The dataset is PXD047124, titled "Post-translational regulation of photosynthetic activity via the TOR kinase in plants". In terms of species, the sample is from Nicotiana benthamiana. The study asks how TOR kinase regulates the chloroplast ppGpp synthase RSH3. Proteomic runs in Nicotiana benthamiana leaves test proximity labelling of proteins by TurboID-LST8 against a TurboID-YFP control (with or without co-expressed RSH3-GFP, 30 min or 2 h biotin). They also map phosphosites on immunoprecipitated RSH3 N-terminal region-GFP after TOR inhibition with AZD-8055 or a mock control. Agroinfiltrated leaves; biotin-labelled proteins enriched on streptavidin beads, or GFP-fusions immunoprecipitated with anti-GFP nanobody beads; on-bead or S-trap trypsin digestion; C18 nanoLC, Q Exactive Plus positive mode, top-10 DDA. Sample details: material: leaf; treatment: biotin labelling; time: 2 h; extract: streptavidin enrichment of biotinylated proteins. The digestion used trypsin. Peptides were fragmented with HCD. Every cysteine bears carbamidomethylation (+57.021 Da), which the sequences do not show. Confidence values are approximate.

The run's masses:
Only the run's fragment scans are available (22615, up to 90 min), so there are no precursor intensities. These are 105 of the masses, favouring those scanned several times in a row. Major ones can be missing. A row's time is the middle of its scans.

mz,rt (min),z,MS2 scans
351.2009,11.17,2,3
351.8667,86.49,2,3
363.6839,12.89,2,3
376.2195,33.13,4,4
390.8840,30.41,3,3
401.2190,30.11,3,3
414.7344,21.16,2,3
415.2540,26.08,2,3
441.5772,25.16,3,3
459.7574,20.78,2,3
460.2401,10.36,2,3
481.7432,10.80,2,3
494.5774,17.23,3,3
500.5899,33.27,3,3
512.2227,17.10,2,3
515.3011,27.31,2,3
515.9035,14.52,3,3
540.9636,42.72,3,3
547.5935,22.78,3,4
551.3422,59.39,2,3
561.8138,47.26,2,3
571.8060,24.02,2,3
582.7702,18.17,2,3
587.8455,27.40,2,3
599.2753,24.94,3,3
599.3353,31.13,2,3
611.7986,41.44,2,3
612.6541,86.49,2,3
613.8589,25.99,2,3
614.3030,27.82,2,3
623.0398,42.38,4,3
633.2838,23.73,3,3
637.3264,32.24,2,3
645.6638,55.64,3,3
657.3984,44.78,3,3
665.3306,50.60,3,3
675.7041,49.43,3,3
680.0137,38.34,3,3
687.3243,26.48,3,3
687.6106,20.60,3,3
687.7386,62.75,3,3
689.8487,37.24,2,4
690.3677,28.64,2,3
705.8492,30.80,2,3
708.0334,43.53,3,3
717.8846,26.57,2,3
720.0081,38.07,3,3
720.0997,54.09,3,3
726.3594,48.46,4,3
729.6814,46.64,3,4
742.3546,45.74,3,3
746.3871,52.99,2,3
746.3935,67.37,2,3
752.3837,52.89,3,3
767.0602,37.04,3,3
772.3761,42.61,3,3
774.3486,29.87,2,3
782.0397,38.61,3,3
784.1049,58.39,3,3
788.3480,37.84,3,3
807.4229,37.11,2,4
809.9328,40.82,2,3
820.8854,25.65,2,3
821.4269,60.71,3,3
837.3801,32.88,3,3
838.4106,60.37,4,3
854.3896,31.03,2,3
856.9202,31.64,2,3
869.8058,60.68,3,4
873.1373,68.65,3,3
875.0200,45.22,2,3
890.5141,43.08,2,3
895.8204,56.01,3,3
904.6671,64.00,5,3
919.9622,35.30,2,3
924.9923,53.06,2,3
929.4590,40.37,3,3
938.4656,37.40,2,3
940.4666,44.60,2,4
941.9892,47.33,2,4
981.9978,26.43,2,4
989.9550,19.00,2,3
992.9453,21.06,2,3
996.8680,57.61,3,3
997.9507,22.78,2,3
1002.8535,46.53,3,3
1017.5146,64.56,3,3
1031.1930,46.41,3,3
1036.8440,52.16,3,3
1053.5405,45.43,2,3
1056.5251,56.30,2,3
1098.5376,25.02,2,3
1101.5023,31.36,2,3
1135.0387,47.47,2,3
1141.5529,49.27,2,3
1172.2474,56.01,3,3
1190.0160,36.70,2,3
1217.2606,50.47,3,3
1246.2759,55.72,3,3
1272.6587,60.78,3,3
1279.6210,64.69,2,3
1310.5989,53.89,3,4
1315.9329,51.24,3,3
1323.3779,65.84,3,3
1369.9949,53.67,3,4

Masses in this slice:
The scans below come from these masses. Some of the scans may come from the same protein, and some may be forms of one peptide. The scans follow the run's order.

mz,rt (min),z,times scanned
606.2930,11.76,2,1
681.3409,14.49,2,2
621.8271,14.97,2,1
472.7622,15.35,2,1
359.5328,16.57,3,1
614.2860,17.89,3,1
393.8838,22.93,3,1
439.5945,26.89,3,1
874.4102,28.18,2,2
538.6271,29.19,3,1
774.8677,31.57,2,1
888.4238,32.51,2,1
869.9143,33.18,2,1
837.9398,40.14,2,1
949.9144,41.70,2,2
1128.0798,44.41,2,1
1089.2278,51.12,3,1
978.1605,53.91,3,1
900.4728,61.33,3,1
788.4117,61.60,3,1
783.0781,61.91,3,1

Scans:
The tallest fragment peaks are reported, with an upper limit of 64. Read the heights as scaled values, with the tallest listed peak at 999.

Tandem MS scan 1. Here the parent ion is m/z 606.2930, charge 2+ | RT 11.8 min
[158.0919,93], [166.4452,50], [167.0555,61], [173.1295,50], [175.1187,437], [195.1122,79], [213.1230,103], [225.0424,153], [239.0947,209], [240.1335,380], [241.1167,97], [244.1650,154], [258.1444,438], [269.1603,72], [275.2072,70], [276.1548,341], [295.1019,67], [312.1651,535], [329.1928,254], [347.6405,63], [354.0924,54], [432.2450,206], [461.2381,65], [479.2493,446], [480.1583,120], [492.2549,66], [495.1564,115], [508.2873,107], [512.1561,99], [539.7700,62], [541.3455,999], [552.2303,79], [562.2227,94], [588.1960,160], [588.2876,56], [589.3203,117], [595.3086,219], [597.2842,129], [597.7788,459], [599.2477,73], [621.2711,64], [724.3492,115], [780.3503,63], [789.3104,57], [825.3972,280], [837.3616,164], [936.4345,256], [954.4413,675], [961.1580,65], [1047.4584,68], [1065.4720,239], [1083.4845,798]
Annotation: 1083.48 y9, 954.44 y8, 597.78 parent-NH3++, 258.14 b2, 240.13 b2-H2O, 276.15 y2, 825.40 y7, 936.43 b8, 1065.47 b9, 595.31 y5, 432.25 y4, 837.36 b7, 597.28 parent-H2O++, 724.35 y6, 241.12 b2-NH3, 1047.46 b9-H2O
Top candidate: KEETEYGVEK (99%)

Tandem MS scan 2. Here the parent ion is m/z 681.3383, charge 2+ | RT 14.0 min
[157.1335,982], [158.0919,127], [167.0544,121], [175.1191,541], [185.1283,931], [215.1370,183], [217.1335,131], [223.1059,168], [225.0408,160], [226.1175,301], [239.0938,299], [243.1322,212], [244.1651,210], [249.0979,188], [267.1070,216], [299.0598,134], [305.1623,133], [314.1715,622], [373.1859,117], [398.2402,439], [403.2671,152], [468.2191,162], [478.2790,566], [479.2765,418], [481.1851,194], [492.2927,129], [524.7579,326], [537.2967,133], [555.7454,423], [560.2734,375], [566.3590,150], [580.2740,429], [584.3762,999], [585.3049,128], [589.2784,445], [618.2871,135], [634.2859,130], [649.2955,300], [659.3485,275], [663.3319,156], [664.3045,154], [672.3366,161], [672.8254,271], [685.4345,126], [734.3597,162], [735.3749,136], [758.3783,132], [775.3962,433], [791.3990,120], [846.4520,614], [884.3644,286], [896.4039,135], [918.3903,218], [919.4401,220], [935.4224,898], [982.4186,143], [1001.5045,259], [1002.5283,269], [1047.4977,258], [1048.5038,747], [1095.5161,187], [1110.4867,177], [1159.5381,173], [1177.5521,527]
Annotation: 157.13 a2, 185.13 b2, 935.42 y7, 1048.50 y8, 314.17 b3, 1177.55 y9, 589.28 y9++, 775.40 y6, 580.27 y9-H2O++, 524.76 y8++, 672.83 parent-NH3++, 918.39 y7-NH3, 1159.54 y9-H2O, 468.22 y7++, 672.34 parent-H2O++, 403.27 y3
Top candidate: ALELCNEEQKK (98%)

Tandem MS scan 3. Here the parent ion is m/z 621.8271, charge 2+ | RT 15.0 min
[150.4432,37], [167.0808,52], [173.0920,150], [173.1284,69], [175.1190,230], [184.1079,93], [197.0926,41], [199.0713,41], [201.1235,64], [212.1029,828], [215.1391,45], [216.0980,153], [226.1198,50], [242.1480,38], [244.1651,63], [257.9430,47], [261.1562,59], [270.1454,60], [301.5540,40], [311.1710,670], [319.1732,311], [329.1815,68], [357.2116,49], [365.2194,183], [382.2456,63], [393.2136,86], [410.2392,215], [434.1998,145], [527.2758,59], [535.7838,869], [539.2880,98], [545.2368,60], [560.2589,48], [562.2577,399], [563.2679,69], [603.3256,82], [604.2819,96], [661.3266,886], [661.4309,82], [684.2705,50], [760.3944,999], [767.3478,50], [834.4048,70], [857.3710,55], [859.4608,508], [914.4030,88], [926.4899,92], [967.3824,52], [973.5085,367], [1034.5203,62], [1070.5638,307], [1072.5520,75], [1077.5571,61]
Annotation: 760.39 y7, 661.33 y6, 535.78 y10++, 212.10 PN internal, 311.17 PNV internal, 859.46 y8, 562.26 y5, 973.51 y9, 319.17 y3, 1070.56 y10, 175.12 y1, 410.24 PNVV internal, 173.09 b2, 434.20 y4, 184.11 PN-CO internal, 545.24 y5-NH3, 270.15 b3, 527.28 y10-NH3++, 242.15 a3
Top candidate: TAPNVVVQDGSR (99%)

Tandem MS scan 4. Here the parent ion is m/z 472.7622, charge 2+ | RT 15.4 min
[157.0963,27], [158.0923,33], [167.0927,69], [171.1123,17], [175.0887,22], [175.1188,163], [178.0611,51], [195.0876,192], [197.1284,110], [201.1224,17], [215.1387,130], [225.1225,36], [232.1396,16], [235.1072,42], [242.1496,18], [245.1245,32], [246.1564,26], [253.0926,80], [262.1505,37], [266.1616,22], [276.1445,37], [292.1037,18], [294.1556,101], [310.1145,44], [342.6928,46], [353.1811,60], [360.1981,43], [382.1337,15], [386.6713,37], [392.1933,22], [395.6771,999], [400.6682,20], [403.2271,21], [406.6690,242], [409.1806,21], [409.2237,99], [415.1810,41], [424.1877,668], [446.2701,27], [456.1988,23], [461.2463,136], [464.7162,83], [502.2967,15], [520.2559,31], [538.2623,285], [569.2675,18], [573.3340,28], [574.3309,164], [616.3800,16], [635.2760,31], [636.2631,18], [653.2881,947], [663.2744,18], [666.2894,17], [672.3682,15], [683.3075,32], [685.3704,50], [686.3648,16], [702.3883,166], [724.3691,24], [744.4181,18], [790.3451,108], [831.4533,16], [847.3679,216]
Annotation: 702.39 y6, 574.33 y5, 175.12 y1, 461.25 y4, 215.14 a2, 353.18 b3-H2O, 342.69 y6-H2O++, 360.20 y3, 225.12 b2-H2O, 158.09 y1-NH3, 246.16 y2
Top candidate: EIQLTNAR (99%)

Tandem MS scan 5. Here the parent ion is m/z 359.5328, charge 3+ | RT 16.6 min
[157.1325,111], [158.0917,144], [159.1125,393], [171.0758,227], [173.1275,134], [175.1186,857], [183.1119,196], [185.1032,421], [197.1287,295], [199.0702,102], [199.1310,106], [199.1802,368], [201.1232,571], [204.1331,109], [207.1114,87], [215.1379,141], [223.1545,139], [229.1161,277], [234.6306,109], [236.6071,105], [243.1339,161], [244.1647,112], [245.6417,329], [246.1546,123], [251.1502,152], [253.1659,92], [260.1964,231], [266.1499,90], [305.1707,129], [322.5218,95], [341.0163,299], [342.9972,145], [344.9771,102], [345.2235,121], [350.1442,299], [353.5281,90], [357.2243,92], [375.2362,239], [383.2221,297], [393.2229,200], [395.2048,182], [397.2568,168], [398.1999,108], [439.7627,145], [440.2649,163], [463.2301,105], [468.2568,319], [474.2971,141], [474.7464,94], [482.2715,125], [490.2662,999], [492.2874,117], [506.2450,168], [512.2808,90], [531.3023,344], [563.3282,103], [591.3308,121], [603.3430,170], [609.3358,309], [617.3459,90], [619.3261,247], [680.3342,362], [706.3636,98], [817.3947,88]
Annotation: 680.33 b6, 468.26 b4, 609.34 y5, 350.14 PDH internal, 383.22 y6++, 260.20 y2, 171.08 a2, 506.25 RPDH internal, 397.26 y3, 440.26 y7++ isotope, 439.76 y7++, 305.17 y5++, 482.27 LRPD internal, 591.33 y5-H2O, 234.63 b4++, 199.13 y3++, 463.23 PDHI internal, 199.07 b2, 322.52 y8+++, 357.22 SLR internal, 353.53 parent-H2O+++, 512.28 y4, 817.39 b7
Top candidate: (pyro)-QSLRPDHIK (99%)

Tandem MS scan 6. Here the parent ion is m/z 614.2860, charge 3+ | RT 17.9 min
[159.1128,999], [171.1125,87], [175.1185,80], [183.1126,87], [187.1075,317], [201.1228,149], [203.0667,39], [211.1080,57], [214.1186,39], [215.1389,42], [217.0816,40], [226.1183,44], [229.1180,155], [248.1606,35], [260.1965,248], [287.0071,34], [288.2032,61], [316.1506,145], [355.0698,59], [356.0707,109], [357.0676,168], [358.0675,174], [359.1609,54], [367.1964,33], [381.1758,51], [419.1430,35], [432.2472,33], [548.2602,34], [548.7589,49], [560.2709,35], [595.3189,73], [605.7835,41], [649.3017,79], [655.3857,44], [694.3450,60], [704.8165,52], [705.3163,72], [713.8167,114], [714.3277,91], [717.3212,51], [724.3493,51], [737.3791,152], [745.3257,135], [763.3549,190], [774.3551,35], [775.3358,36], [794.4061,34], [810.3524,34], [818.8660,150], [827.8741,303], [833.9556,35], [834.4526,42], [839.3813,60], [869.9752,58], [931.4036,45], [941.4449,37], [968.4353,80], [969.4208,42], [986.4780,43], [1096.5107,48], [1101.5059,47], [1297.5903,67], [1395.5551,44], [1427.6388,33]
Annotation: 159.11 a2, 187.11 b2, 827.87 y14++, 260.20 y2, 763.35 y13++, 229.12 VE internal, 818.87 y14-H2O++, 201.12 VE-CO internal, 316.15 b3, 745.33 b7, 713.82 y12++, 968.44 y8, 649.30 y11++, 595.32 y5, 705.32 b12++, 1297.59 y11, 839.38 y7, 211.11 VE-H2O internal, 704.82 y12-H2O++, 724.35 y6, 548.76 y9++, 1096.51 y9, 605.78 y10++, 217.08 ES internal, 432.25 y4
Top candidate: SVEVESNKEDEYGDLK (99%)

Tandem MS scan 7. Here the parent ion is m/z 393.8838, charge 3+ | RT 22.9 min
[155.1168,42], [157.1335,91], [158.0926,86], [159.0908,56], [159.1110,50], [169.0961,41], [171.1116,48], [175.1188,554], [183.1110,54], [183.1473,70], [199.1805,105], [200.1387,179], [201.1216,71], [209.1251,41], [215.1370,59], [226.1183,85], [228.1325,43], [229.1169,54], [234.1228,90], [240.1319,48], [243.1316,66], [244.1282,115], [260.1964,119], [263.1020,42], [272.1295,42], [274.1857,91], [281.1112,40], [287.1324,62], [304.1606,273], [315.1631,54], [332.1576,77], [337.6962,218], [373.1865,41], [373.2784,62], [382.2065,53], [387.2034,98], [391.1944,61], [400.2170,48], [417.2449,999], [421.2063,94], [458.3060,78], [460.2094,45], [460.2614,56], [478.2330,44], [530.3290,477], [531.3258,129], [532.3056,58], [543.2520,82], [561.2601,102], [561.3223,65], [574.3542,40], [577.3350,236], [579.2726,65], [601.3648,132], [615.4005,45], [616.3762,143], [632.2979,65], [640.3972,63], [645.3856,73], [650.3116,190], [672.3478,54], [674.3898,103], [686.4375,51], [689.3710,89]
Annotation: 417.24 y3, 175.12 y1, 530.33 y4, 304.16 y2, 650.31 b6, 601.36 y5, 244.13 b2, 561.26 b5-H2O, 158.09 y1-NH3, 226.12 b2-H2O, 243.13 LE internal, 579.27 b5, 632.30 b6-H2O, 287.13 y2-NH3, 391.19 b3, 215.14 LE-CO internal, 382.21 b7++, 400.22 y3-NH3, 478.23 b4, 263.10 DF internal, 209.13 y3++, 373.19 b3-H2O
Top candidate: KDFSTAILER (99%)

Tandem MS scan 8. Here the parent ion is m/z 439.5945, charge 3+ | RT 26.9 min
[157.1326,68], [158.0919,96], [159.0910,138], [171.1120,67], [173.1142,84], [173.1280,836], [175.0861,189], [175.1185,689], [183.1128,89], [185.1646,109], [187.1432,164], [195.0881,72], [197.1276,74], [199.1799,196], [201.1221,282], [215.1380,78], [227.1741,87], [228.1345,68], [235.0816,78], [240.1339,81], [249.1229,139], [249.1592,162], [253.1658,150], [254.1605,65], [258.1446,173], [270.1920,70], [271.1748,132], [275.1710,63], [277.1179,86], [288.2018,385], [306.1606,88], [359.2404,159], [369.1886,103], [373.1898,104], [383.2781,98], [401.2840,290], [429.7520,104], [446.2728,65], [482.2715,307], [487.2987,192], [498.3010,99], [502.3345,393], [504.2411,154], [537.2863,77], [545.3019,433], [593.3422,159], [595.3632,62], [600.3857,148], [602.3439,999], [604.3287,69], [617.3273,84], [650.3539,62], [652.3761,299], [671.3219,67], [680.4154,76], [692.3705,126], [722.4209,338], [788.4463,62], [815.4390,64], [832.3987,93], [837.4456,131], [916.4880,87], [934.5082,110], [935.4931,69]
Annotation: 602.34 y10++, 175.12 y1, 502.33 y4, 288.20 y2, 722.42 y6, 482.27 LRPN(deam) internal, 652.38 b6, 401.28 y3, 199.18 a2, 187.14 TI-CO internal, 593.34 y10-H2O++, 271.17 y2-NH3, 837.45 y7, 934.51 y8, 369.19 RPN(deam) internal, 383.28 b3, 158.09 y1-NH3, 916.49 b8, 227.17 b2, 215.14 TI internal, 537.29 y9-NH3++, 197.13 TI-H2O internal, 270.19 y2-H2O, 254.16 RP internal, 815.44 b7, 595.36 b5
Top candidate: ILRPN(deam)GYTIIR (99%)

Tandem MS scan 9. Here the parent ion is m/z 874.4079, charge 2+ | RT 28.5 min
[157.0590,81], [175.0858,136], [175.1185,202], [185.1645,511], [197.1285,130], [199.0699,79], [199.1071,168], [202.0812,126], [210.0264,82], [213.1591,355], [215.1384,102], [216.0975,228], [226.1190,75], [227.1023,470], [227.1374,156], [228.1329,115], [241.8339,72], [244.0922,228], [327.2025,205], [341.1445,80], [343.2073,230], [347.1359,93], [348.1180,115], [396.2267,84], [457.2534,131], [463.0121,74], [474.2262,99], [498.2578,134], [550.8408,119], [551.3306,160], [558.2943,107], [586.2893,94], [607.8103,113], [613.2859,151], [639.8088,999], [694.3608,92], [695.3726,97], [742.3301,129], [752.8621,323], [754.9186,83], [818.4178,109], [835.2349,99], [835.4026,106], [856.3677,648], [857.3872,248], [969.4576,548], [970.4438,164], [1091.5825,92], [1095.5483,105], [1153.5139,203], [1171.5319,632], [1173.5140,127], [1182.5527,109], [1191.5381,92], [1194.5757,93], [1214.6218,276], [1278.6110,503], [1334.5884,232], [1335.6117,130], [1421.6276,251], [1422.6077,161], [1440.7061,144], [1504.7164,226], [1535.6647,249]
Annotation: 639.81 y11++, 1278.61 y11, 752.86 y13++, 343.21 y3, 216.10 a2, 244.09 b2, 1504.72 y13, 175.12 y1, 1440.71 y13-CH4SO, 457.25 y4, 607.81 y11-CH4SO++, 818.42 y7, 558.29 y5, 341.14 b3
Top candidate: NEPEPSFEM(ox)LTNPAR (90%)

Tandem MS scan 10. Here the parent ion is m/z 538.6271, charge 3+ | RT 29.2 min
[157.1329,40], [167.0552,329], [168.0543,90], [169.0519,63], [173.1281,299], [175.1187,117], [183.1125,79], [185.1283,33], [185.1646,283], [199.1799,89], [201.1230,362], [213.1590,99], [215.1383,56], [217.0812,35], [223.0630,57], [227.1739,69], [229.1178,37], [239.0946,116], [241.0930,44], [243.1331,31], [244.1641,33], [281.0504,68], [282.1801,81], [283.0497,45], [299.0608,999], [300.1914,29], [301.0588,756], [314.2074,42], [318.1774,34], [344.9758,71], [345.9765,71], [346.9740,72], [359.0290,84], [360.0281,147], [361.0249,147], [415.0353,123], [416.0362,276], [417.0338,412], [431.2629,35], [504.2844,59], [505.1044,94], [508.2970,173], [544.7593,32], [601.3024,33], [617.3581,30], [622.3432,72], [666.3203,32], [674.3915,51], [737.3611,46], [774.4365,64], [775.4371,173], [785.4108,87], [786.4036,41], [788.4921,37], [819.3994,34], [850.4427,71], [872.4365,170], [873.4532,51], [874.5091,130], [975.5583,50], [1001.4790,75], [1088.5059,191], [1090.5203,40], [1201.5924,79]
Annotation: 185.16 a2, 1088.51 y9, 508.30 y4, 872.44 y7, 175.12 y1, 213.16 b2, 785.41 y6, 282.18 b3-H2O, 1201.59 y10, 1001.48 y8, 622.34 y5, 601.30 y10++, 544.76 y9++, 300.19 b3
Top candidate: IVSLLSESYNPHVR (99%)

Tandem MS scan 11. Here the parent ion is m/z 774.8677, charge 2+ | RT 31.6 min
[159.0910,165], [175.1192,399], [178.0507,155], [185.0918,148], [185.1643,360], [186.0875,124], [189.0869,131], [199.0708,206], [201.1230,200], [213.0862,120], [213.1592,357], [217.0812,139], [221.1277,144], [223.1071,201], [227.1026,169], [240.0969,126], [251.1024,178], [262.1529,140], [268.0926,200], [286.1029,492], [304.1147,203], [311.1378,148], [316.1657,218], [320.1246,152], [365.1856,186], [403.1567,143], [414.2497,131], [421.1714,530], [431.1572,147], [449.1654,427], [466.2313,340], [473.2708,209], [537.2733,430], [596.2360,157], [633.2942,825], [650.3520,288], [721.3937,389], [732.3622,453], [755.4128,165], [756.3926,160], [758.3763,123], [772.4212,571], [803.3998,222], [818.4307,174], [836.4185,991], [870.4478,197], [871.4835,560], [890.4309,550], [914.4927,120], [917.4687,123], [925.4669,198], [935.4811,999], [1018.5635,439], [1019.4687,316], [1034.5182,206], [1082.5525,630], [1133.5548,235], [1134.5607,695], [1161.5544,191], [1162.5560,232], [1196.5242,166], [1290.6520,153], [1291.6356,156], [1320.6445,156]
Annotation: 935.48 y9, 836.42 y8, 1082.55 y10, 772.42 y8-CH4SO, 871.48 y9-CH4SO, 286.10 b3-H2O, 537.27 y5, 449.17 b4-H2O, 721.39 y7, 466.23 y4, 650.35 y6, 473.27 y5-CH4SO, 199.07 b2-H2O, 304.11 b3, 201.12 y2-NH3, 365.19 y3, 596.24 b5-H2O, 320.12 ATM(ox) internal, 217.08 b2, 189.09 a2, 917.47 y9-H2O
Top candidate: ESSYFVDAIATM(ox)AK (99%)

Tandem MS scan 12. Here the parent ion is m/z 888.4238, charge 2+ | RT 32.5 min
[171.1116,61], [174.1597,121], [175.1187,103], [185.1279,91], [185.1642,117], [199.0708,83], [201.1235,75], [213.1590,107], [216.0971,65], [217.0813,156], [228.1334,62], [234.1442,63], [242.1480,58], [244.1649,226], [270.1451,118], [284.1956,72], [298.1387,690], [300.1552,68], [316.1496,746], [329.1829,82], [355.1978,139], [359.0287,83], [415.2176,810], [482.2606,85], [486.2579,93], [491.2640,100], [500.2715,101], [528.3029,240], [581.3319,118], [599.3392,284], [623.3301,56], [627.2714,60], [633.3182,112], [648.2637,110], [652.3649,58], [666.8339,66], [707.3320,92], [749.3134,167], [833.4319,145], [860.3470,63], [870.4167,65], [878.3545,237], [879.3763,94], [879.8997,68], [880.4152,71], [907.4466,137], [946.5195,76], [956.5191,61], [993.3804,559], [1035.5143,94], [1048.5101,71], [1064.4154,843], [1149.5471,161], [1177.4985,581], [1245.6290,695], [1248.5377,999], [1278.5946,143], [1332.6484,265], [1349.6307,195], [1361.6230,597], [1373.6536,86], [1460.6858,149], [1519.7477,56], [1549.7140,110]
Annotation: 1248.54 y11, 1064.42 y9, 415.22 b4, 316.15 b3, 298.14 b3-H2O, 1361.62 y12, 1177.50 y10, 993.38 y8, 599.34 b6, 528.30 b5, 878.35 y7, 244.16 y2, 749.31 y6, 217.08 b2, 1460.69 y13, 355.20 y3-H2O, 581.33 b6-H2O, 185.16 VI-CO internal, 648.26 y5, 213.16 VI internal, 185.13 IA internal, 199.07 b2-H2O, 201.12 TV internal, 284.20 VIA internal, 300.16 LAD internal, 879.90 parent-NH3++, 860.35 y7-H2O
Top candidate: DTVVIALADETCDEPK (99%)
Probable second peptide in the scan: VSAGLAENQSLSEAWSK (2+, m/z 888.94): 234.14 y2, 707.33 y6, 907.45 y8, 1035.51 y9, 1149.55 y10, 1278.59 y11, 1349.63 y12

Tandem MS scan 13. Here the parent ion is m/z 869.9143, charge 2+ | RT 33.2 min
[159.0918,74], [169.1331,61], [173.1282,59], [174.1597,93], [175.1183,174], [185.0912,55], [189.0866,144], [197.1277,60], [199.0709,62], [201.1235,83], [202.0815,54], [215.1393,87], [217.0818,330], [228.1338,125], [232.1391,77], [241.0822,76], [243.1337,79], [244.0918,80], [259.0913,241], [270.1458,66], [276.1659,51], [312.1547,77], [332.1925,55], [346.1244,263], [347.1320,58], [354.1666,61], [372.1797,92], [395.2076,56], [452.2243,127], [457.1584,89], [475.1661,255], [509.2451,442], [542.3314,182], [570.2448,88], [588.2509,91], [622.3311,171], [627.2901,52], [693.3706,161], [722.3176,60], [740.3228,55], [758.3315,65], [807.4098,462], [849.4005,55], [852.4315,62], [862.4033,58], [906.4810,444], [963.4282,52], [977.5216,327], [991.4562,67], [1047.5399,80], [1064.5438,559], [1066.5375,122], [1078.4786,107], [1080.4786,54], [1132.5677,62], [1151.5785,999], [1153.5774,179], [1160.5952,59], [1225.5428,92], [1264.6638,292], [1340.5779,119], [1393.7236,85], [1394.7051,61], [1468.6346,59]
Annotation: 1151.58 y12, 1064.54 y11, 807.41 y8, 906.48 y9, 509.25 y5, 217.08 b2, 977.52 y10, 1264.66 y13, 346.12 b3, 475.17 b4, 259.09 EE internal, 175.12 y1, 622.33 y6, 693.37 y7, 189.09 a2, 452.22 y4, 228.13 LGG internal, 588.25 b5, 457.16 b4-H2O, 570.24 b5-H2O, 215.14 EL-CO internal, 1393.72 y14, 201.12 LS internal, 243.13 EL internal, 232.14 y2, 241.08 EE-H2O internal, 199.07 b2-H2O, 173.13 LS-CO internal, 395.21 y3
Top candidate: SEEELSSAVNALGGYGR (99%)

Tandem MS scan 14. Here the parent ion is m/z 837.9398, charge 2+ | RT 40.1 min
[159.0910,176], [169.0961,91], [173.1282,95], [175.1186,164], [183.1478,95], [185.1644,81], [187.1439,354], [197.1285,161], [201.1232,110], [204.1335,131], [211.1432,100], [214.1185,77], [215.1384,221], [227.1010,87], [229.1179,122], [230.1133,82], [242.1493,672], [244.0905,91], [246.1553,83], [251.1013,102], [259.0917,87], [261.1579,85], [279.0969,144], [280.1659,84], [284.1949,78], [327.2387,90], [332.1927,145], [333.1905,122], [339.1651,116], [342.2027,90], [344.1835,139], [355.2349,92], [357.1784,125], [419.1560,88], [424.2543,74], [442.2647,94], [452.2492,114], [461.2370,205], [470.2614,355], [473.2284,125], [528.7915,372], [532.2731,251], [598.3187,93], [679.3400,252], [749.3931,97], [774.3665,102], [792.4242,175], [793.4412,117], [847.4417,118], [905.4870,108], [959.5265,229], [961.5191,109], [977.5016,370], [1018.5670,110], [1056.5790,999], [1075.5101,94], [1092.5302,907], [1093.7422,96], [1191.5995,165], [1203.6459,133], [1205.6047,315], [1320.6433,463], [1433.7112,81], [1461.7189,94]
Annotation: 1092.53 y10, 242.15 b3, 1320.64 y12, 977.50 y9, 470.26 b5, 1205.60 y11, 679.34 y6, 532.27 y5, 461.24 y4, 792.42 y7, 332.19 y3, 204.13 y2, 229.12 LD internal, 452.25 b5-H2O, 201.12 LD-CO internal, 1075.51 y10-NH3, 442.26 a5, 355.23 b4, 342.20 LLD internal, 327.24 a4, 261.16 IF internal, 1433.71 y13, 284.19 GLL internal
Top candidate: AGLLDIN(deam)GQIFAEQGK (99%)

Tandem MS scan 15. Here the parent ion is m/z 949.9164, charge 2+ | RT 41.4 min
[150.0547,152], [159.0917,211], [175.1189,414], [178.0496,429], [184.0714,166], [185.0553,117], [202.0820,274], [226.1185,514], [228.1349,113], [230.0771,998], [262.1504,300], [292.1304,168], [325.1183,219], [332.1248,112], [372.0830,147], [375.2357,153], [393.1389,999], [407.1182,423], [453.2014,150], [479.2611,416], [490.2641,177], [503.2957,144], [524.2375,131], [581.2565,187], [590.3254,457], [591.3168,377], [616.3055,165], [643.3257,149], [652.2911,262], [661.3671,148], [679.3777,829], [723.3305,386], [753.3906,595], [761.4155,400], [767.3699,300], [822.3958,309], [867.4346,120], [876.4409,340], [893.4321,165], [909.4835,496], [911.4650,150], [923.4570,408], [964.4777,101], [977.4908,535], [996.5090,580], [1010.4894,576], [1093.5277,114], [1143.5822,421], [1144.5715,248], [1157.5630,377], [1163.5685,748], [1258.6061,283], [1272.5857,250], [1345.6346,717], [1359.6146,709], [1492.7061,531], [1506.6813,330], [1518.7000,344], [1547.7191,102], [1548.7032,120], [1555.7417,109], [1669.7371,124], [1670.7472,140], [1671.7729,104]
Annotation: nothing assigned
Top candidate: no confident match

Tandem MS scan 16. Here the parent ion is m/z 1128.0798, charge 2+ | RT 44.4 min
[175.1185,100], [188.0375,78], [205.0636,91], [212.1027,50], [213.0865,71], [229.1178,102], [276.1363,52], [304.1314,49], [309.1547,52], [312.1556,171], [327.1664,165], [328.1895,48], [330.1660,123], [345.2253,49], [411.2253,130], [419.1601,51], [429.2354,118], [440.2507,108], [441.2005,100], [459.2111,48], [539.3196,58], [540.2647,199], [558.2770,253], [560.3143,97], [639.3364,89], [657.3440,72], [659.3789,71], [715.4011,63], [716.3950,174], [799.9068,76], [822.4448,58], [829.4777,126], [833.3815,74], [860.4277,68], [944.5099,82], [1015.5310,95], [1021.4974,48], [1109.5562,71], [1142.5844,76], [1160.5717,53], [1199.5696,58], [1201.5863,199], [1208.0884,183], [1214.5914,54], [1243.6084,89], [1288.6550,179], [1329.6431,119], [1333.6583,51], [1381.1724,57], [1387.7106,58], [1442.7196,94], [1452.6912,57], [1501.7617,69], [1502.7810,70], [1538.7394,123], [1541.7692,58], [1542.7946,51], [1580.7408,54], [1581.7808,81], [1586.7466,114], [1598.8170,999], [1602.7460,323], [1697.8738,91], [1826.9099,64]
Annotation: 1598.82 y15, 558.28 b5, 540.26 b5-H2O, 1288.66 y12, 716.40 y7, 312.16 b3-H2O, 411.23 b4-H2O, 829.48 y8, 330.17 b3, 429.24 b4, 229.12 VE internal, 1015.53 y10, 1697.87 y16, 639.34 b6-H2O, 944.51 y9, 1581.78 y15-NH3, 799.91 y15++, 657.34 b6, 213.09 b2-H2O, 659.38 y6, 1501.76 y14, 1826.91 y17, 1387.71 y13, 212.10 PN internal, 328.19 VVE internal
Top candidate: ETVVEVPNVSWADIGGLENVK (99%)

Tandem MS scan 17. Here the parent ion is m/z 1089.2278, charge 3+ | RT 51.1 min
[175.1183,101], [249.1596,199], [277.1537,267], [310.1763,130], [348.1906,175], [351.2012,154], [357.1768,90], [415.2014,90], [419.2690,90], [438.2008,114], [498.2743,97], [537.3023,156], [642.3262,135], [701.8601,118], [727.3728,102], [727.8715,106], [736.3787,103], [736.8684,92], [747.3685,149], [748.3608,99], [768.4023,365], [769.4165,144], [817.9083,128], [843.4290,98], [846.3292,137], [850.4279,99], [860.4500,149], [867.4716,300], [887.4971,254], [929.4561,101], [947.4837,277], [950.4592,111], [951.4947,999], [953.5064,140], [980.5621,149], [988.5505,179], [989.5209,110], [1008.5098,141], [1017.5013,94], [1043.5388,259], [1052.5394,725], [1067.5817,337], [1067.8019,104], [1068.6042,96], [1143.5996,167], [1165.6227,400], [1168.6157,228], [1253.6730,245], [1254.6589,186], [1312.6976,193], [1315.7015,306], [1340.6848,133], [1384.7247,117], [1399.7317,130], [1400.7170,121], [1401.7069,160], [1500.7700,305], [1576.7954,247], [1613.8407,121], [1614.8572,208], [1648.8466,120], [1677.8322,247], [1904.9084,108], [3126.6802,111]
Annotation: 951.49 y8, 1052.54 y9, 1165.62 y10, 1500.77 y13, 947.48 b9, 277.15 b2, 887.50 y8-CH4SO, 1614.86 y14 isotope, 249.16 a2, 1312.70 y11, 988.55 y9-CH4SO, 348.19 b3, 1143.60 b11, 1401.71 y26-NH3++, 537.30 y4, 860.45 b8, 747.37 b7, 642.33 PAM(ox)VNI internal, 1399.73 y12, 310.18 y2, 1613.84 y14, 1384.72 b14-H2O, 929.46 b9-H2O, 843.43 b8-NH3, 415.20 PAM(ox)V internal, 357.18 NEI internal
Top candidate: YIAVGNEISPVTGTSYLTSFLTPAM(ox)VNIYK (99%)

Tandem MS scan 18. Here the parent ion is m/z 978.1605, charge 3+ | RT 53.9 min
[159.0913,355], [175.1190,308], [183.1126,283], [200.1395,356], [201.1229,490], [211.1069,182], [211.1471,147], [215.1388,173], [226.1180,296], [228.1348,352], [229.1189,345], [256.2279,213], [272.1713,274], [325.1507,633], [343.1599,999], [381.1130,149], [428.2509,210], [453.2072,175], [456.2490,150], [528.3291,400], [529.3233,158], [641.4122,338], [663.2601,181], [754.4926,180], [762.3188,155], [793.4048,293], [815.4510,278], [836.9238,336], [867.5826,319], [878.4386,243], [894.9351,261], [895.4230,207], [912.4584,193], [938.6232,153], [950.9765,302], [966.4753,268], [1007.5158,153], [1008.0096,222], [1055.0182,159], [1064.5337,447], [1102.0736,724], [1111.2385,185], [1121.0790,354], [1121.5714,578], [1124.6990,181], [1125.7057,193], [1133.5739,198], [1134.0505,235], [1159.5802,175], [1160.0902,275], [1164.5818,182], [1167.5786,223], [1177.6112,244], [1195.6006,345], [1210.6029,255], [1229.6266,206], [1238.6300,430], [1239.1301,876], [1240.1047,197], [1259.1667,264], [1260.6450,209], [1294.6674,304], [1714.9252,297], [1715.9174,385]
Annotation: 343.16 b3, 1239.13 y22++, 325.15 b3-H2O, 201.12 a2, 528.33 y5, 1715.92 y15, 159.09 imm. W, 229.12 b2, 641.41 y6, 867.58 y8, 175.12 y1, 1160.09 y20++, 272.17 y2, 1210.60 y21++, 428.25 a4, 1125.71 y10 isotope, 211.11 b2-H2O, 1124.70 y10, 754.49 y7, 938.62 y9, 456.25 b4
Top candidate: EVNIGTDPYEVFQ(deam)DAEWALLIGAKPR (80%); else EVNIGTDPYEVFQDAEWALLIGAKPR picked at isotope +1 (5%)

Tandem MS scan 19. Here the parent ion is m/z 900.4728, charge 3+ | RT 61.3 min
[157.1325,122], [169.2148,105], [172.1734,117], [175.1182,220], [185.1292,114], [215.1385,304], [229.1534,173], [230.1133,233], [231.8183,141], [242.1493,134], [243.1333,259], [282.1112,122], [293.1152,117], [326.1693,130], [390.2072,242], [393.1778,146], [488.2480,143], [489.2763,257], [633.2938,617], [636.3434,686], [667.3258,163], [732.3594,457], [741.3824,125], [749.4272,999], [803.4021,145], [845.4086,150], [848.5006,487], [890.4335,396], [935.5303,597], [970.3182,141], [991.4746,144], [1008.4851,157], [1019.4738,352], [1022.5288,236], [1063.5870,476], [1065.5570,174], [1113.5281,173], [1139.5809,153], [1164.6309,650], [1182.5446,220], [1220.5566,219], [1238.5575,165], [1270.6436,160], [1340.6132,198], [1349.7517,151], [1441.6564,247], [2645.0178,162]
Annotation: 749.43 y6, 636.34 y5, 1164.63 y10, 935.53 y8, 848.50 y7, 1063.59 y9, 215.14 a2, 243.13 b2, 489.28 y4, 390.21 y3, 230.11 TQ internal, 175.12 y1, 1220.56 b10-H2O, 1238.56 b10, 845.41 b7, 326.17 b3-H2O, 157.13 LA-CO internal, 185.13 LA internal
Top candidate: LETLCDLYETLAITQSVIFVNTR (99%)

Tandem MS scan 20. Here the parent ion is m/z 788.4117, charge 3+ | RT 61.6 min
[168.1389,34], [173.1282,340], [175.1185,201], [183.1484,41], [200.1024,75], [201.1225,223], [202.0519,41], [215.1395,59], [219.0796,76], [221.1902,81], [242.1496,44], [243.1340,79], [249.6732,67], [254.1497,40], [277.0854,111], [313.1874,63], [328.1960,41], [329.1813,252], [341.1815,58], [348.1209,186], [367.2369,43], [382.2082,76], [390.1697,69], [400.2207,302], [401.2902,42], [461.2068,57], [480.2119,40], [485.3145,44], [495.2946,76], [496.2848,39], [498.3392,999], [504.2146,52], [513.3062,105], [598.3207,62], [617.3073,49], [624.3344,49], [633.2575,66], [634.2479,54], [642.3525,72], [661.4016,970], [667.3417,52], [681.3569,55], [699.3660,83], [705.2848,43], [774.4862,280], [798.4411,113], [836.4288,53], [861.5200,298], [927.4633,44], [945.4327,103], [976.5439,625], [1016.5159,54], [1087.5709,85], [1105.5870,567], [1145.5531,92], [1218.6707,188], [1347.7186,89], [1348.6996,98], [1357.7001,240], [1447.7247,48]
Annotation: 498.34 y4, 661.40 y5, 976.54 y8, 1105.59 y9, 173.13 a2, 400.22 b4, 861.52 y7, 774.49 y6, 329.18 b3, 201.12 b2, 175.12 y1, 1218.67 y10, 348.12 AM(ox)E internal, 798.44 b8, 277.09 M(ox)E internal, 513.31 b5, 1145.55 b11, 1347.72 y11, 1087.57 y9-H2O, 699.37 b7, 243.13 LE internal, 219.08 AM(ox) internal, 382.21 b4-H2O, 495.29 b5-H2O, 200.10 QA internal, 642.35 b6, 390.17 M(ox)EL internal, 249.67 y4++, 313.19 IQA internal, 215.14 LE-CO internal, 461.21 AM(ox)EL internal, 681.36 b7-H2O, 1016.52 b10, 624.33 b6-H2O, 242.15 IQ internal, 401.29 y3
Top candidate: SIQALEGVAM(ox)ELEDSLYPLLR (99%)

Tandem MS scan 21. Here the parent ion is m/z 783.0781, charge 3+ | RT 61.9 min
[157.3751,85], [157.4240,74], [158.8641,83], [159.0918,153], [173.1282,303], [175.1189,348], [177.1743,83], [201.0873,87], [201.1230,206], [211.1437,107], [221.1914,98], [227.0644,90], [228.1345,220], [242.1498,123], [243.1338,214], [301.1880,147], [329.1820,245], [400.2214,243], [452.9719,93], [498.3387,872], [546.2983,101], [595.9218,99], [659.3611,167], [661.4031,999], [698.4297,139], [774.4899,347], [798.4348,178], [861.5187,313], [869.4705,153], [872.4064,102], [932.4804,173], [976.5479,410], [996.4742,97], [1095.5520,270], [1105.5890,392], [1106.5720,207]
Against scan 20, this peptide measures about 16.00 Da lighter. Shared peaks include that scan's b8, y1, y4, y5, y6, y7, y8 and y9.
Annotation: 661.40 y5, 498.34 y4, 976.55 y8, 1105.59 y9, 175.12 y1, 774.49 y6, 861.52 y7, 173.13 a2, 329.18 b3, 400.22 b4, 228.13 GVA internal, 243.13 LE internal, 201.12 b2, 798.43 b8, 869.47 b9, 301.19 a3, 242.15 IQ internal, 211.14 PL internal
Top candidate: SIQALEGVAMELEDSLYPLLR (99%)

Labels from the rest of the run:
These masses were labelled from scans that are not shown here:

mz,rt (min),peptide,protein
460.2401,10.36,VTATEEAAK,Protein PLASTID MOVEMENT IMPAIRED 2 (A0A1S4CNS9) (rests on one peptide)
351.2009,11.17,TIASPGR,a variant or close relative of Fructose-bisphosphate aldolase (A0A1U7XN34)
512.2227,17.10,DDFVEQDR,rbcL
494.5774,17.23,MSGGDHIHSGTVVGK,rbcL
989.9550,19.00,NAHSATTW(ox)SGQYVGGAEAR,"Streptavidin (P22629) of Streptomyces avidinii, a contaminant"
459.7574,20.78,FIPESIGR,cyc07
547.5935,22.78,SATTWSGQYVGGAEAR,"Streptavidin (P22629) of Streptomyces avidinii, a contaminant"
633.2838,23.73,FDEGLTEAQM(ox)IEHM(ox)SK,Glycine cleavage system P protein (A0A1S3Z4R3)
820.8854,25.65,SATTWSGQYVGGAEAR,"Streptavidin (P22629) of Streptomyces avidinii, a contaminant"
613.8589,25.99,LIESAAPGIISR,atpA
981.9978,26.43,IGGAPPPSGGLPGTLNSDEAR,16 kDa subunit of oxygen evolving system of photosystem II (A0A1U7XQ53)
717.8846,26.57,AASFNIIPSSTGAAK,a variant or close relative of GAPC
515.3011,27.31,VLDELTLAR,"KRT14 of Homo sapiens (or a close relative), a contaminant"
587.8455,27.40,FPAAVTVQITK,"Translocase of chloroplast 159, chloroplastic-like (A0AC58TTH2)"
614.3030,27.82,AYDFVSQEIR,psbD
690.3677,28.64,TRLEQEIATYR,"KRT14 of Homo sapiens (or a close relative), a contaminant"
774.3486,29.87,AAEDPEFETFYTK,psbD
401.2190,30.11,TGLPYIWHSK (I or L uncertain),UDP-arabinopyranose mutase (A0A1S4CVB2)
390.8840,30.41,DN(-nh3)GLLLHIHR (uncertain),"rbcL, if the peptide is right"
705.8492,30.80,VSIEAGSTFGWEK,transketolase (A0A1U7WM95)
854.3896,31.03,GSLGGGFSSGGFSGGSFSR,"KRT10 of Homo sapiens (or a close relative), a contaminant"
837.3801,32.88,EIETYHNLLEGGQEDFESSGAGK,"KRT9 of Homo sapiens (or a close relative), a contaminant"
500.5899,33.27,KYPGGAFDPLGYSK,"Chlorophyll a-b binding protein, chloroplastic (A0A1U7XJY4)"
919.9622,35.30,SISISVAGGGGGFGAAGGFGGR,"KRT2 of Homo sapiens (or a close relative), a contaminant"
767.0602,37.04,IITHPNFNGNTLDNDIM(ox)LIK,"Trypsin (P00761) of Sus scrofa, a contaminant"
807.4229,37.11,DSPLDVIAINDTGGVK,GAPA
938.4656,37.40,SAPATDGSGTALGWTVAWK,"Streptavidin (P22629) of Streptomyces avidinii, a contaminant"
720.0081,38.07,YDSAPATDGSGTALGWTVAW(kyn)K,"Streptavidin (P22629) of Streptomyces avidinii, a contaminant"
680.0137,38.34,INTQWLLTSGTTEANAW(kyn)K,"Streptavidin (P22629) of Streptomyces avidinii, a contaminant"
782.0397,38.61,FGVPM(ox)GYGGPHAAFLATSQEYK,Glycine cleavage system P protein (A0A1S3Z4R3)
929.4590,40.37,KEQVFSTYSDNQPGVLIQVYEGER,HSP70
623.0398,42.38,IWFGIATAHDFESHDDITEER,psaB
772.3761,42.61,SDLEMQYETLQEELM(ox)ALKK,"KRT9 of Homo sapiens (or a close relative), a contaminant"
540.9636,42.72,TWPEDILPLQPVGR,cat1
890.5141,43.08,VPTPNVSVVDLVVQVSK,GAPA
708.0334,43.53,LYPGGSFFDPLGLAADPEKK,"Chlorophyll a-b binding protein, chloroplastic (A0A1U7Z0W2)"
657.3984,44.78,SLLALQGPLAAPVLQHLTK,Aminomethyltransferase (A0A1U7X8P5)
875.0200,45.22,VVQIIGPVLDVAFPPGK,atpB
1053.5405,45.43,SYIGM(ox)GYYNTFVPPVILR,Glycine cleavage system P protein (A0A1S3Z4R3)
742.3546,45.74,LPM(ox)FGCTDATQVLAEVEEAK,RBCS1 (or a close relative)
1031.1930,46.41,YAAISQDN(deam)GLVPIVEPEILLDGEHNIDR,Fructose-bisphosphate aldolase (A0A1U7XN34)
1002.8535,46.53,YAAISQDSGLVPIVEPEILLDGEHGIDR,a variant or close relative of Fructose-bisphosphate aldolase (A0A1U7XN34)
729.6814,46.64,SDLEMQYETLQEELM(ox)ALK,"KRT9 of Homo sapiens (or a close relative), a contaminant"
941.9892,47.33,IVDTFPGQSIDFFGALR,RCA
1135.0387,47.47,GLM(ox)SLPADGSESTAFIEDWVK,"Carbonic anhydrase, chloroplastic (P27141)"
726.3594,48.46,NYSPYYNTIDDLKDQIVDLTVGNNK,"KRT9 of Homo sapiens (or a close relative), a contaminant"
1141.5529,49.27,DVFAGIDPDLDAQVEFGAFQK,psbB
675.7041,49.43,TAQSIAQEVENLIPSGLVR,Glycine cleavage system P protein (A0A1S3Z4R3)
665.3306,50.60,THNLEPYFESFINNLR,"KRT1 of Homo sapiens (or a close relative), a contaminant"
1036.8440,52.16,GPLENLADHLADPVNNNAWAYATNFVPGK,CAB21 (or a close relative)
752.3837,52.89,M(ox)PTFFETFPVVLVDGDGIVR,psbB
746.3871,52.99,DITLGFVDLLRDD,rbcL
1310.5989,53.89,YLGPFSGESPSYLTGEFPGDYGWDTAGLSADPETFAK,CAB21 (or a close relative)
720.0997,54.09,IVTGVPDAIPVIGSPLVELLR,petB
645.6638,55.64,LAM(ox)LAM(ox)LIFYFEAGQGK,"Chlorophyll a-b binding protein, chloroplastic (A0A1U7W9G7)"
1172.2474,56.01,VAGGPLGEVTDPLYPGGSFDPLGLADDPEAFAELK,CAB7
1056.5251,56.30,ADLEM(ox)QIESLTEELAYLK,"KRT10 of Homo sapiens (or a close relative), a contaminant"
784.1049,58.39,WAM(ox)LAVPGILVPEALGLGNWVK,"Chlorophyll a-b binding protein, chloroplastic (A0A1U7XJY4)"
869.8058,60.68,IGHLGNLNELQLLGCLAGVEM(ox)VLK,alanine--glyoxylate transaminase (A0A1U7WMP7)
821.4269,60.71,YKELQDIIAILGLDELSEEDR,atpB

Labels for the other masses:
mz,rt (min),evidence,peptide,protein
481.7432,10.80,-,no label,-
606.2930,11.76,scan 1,KEETEYGVEK,Methyltransferase (A0A1U7Y5K5)
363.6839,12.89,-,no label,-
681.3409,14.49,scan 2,ALELCNEEQKK,Farnesyl pyrophosphate synthase (A0A1S4BBL2)
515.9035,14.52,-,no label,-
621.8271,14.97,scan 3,TAPNVVVQDGSR,"Glucan endo-1,3-beta-glucosidase, basic vacuolar isoform GGIB50 (P23546)"
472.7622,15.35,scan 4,EIQLTNAR,Uncharacterized protein LOC104236674 (A0A1U7XA29)
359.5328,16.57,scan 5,(pyro)-QSLRPDHIK,Eukaryotic initiation factor 4A-15 (Q40468)
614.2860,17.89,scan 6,SVEVESNKEDEYGDLK,Uncharacterized protein LOC107767517 (A0AC58SZY7)
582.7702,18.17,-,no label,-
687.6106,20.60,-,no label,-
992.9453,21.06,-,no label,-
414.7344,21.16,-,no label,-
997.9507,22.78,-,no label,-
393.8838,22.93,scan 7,KDFSTAILER,Cell division cycle protein 48 homolog (A0A1U7XJW5)
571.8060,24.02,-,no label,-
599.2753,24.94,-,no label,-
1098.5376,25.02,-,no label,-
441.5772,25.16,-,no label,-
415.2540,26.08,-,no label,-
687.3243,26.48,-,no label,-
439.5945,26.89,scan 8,ILRPN(deam)GYTIIR,Methyltransferase (A0A1U7Y5K5)
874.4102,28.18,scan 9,NEPEPSFEM(ox)LTNPAR,26S proteasome non-ATPase regulatory subunit 1 homolog (A0A1U7VI00)
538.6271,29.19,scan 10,IVSLLSESYNPHVR,26S proteasome non-ATPase regulatory subunit 1 homolog (A0A1U7VI00)
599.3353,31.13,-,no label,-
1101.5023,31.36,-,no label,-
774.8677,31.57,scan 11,ESSYFVDAIATM(ox)AK,Methyltransferase (A0A1U7Y5K5)
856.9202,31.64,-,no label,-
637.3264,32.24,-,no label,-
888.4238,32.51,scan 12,DTVVIALADETCDEPK,Cell division cycle protein 48 homolog (A0A1U7XJW5)
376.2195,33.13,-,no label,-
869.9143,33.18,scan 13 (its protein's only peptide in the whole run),SEEELSSAVNALGGYGR,phosphoribosylaminoimidazole carboxylase (A0A1U7UXY1) (rests on one peptide)
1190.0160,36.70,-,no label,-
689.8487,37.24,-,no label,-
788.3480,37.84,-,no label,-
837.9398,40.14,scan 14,AGLLDIN(deam)GQIFAEQGK,"Malate dehydrogenase [NADP], chloroplastic (A0A1U7WCP6)"
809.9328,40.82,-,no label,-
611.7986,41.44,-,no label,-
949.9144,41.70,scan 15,no label,-
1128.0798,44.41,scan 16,ETVVEVPNVSWADIGGLENVK,a variant or close relative of Cell division cycle protein 48 homolog (A0A1U7XJW5)
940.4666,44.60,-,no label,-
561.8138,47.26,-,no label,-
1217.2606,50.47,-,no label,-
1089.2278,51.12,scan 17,YIAVGNEISPVTGTSYLTSFLTPAM(ox)VNIYK,"Glucan endo-1,3-beta-glucosidase, basic vacuolar isoform GGIB50 (P23546)"
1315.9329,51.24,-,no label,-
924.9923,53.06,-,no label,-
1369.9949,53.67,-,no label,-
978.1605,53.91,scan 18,EVNIGTDPYEVFQ(deam)DAEWALLIGAKPR (uncertain),"Malate dehydrogenase [NADP], chloroplastic (A0A1U7WCP6)"
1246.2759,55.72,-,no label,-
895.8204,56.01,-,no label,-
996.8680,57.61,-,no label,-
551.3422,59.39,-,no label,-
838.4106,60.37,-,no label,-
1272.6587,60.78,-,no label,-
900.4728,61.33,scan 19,LETLCDLYETLAITQSVIFVNTR,Eukaryotic initiation factor 4A-15 (Q40468)
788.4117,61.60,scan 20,SIQALEGVAM(ox)ELEDSLYPLLR,"Malate dehydrogenase [NADP], chloroplastic (A0A1U7WCP6)"
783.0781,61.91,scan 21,SIQALEGVAMELEDSLYPLLR,"Malate dehydrogenase [NADP], chloroplastic (A0A1U7WCP6)"
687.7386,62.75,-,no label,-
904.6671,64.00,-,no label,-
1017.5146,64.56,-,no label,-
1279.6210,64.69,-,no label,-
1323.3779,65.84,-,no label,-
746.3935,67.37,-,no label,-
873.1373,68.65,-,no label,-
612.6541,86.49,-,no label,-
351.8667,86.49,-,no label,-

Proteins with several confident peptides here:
- Scans 1, 8 and 11: 3 peptides of Methyltransferase (LOC104241283, A0A1U7Y5K5, Nicotiana sylvestris). These scans cover residues 539-563 and 571-580 of its 597 residues.
- Scans 3 and 17: 2 peptides of Glucan endo-1,3-beta-glucosidase, basic vacuolar isoform GGIB50 (P23546, Nicotiana tabacum). These scans cover residues 122-151 and 231-242 of its 370 residues.
- Scans 5 and 19: 2 peptides of Eukaryotic initiation factor 4A-15 (Q40468, Nicotiana tabacum). These scans cover residues 176-184 and 267-289 of its 413 residues.
- Scans 7, 12 and 16: 3 peptides of Cell division cycle protein 48 homolog (LOC104234846, A0A1U7XJW5, Nicotiana sylvestris) or of its close relatives.
- Scans 9 and 10: 2 peptides of 26S proteasome non-ATPase regulatory subunit 1 homolog (LOC104216223, A0A1U7VI00, Nicotiana sylvestris). These scans cover residues 652-665 and 898-912 of its 996 residues.
- Scans 14, 18, 20 and 21: 3 peptides of Malate dehydrogenase [NADP], chloroplastic (LOC104222455, A0A1U7WCP6, Nicotiana sylvestris). These scans cover residues 139-185 and 192-207 of its 440 residues.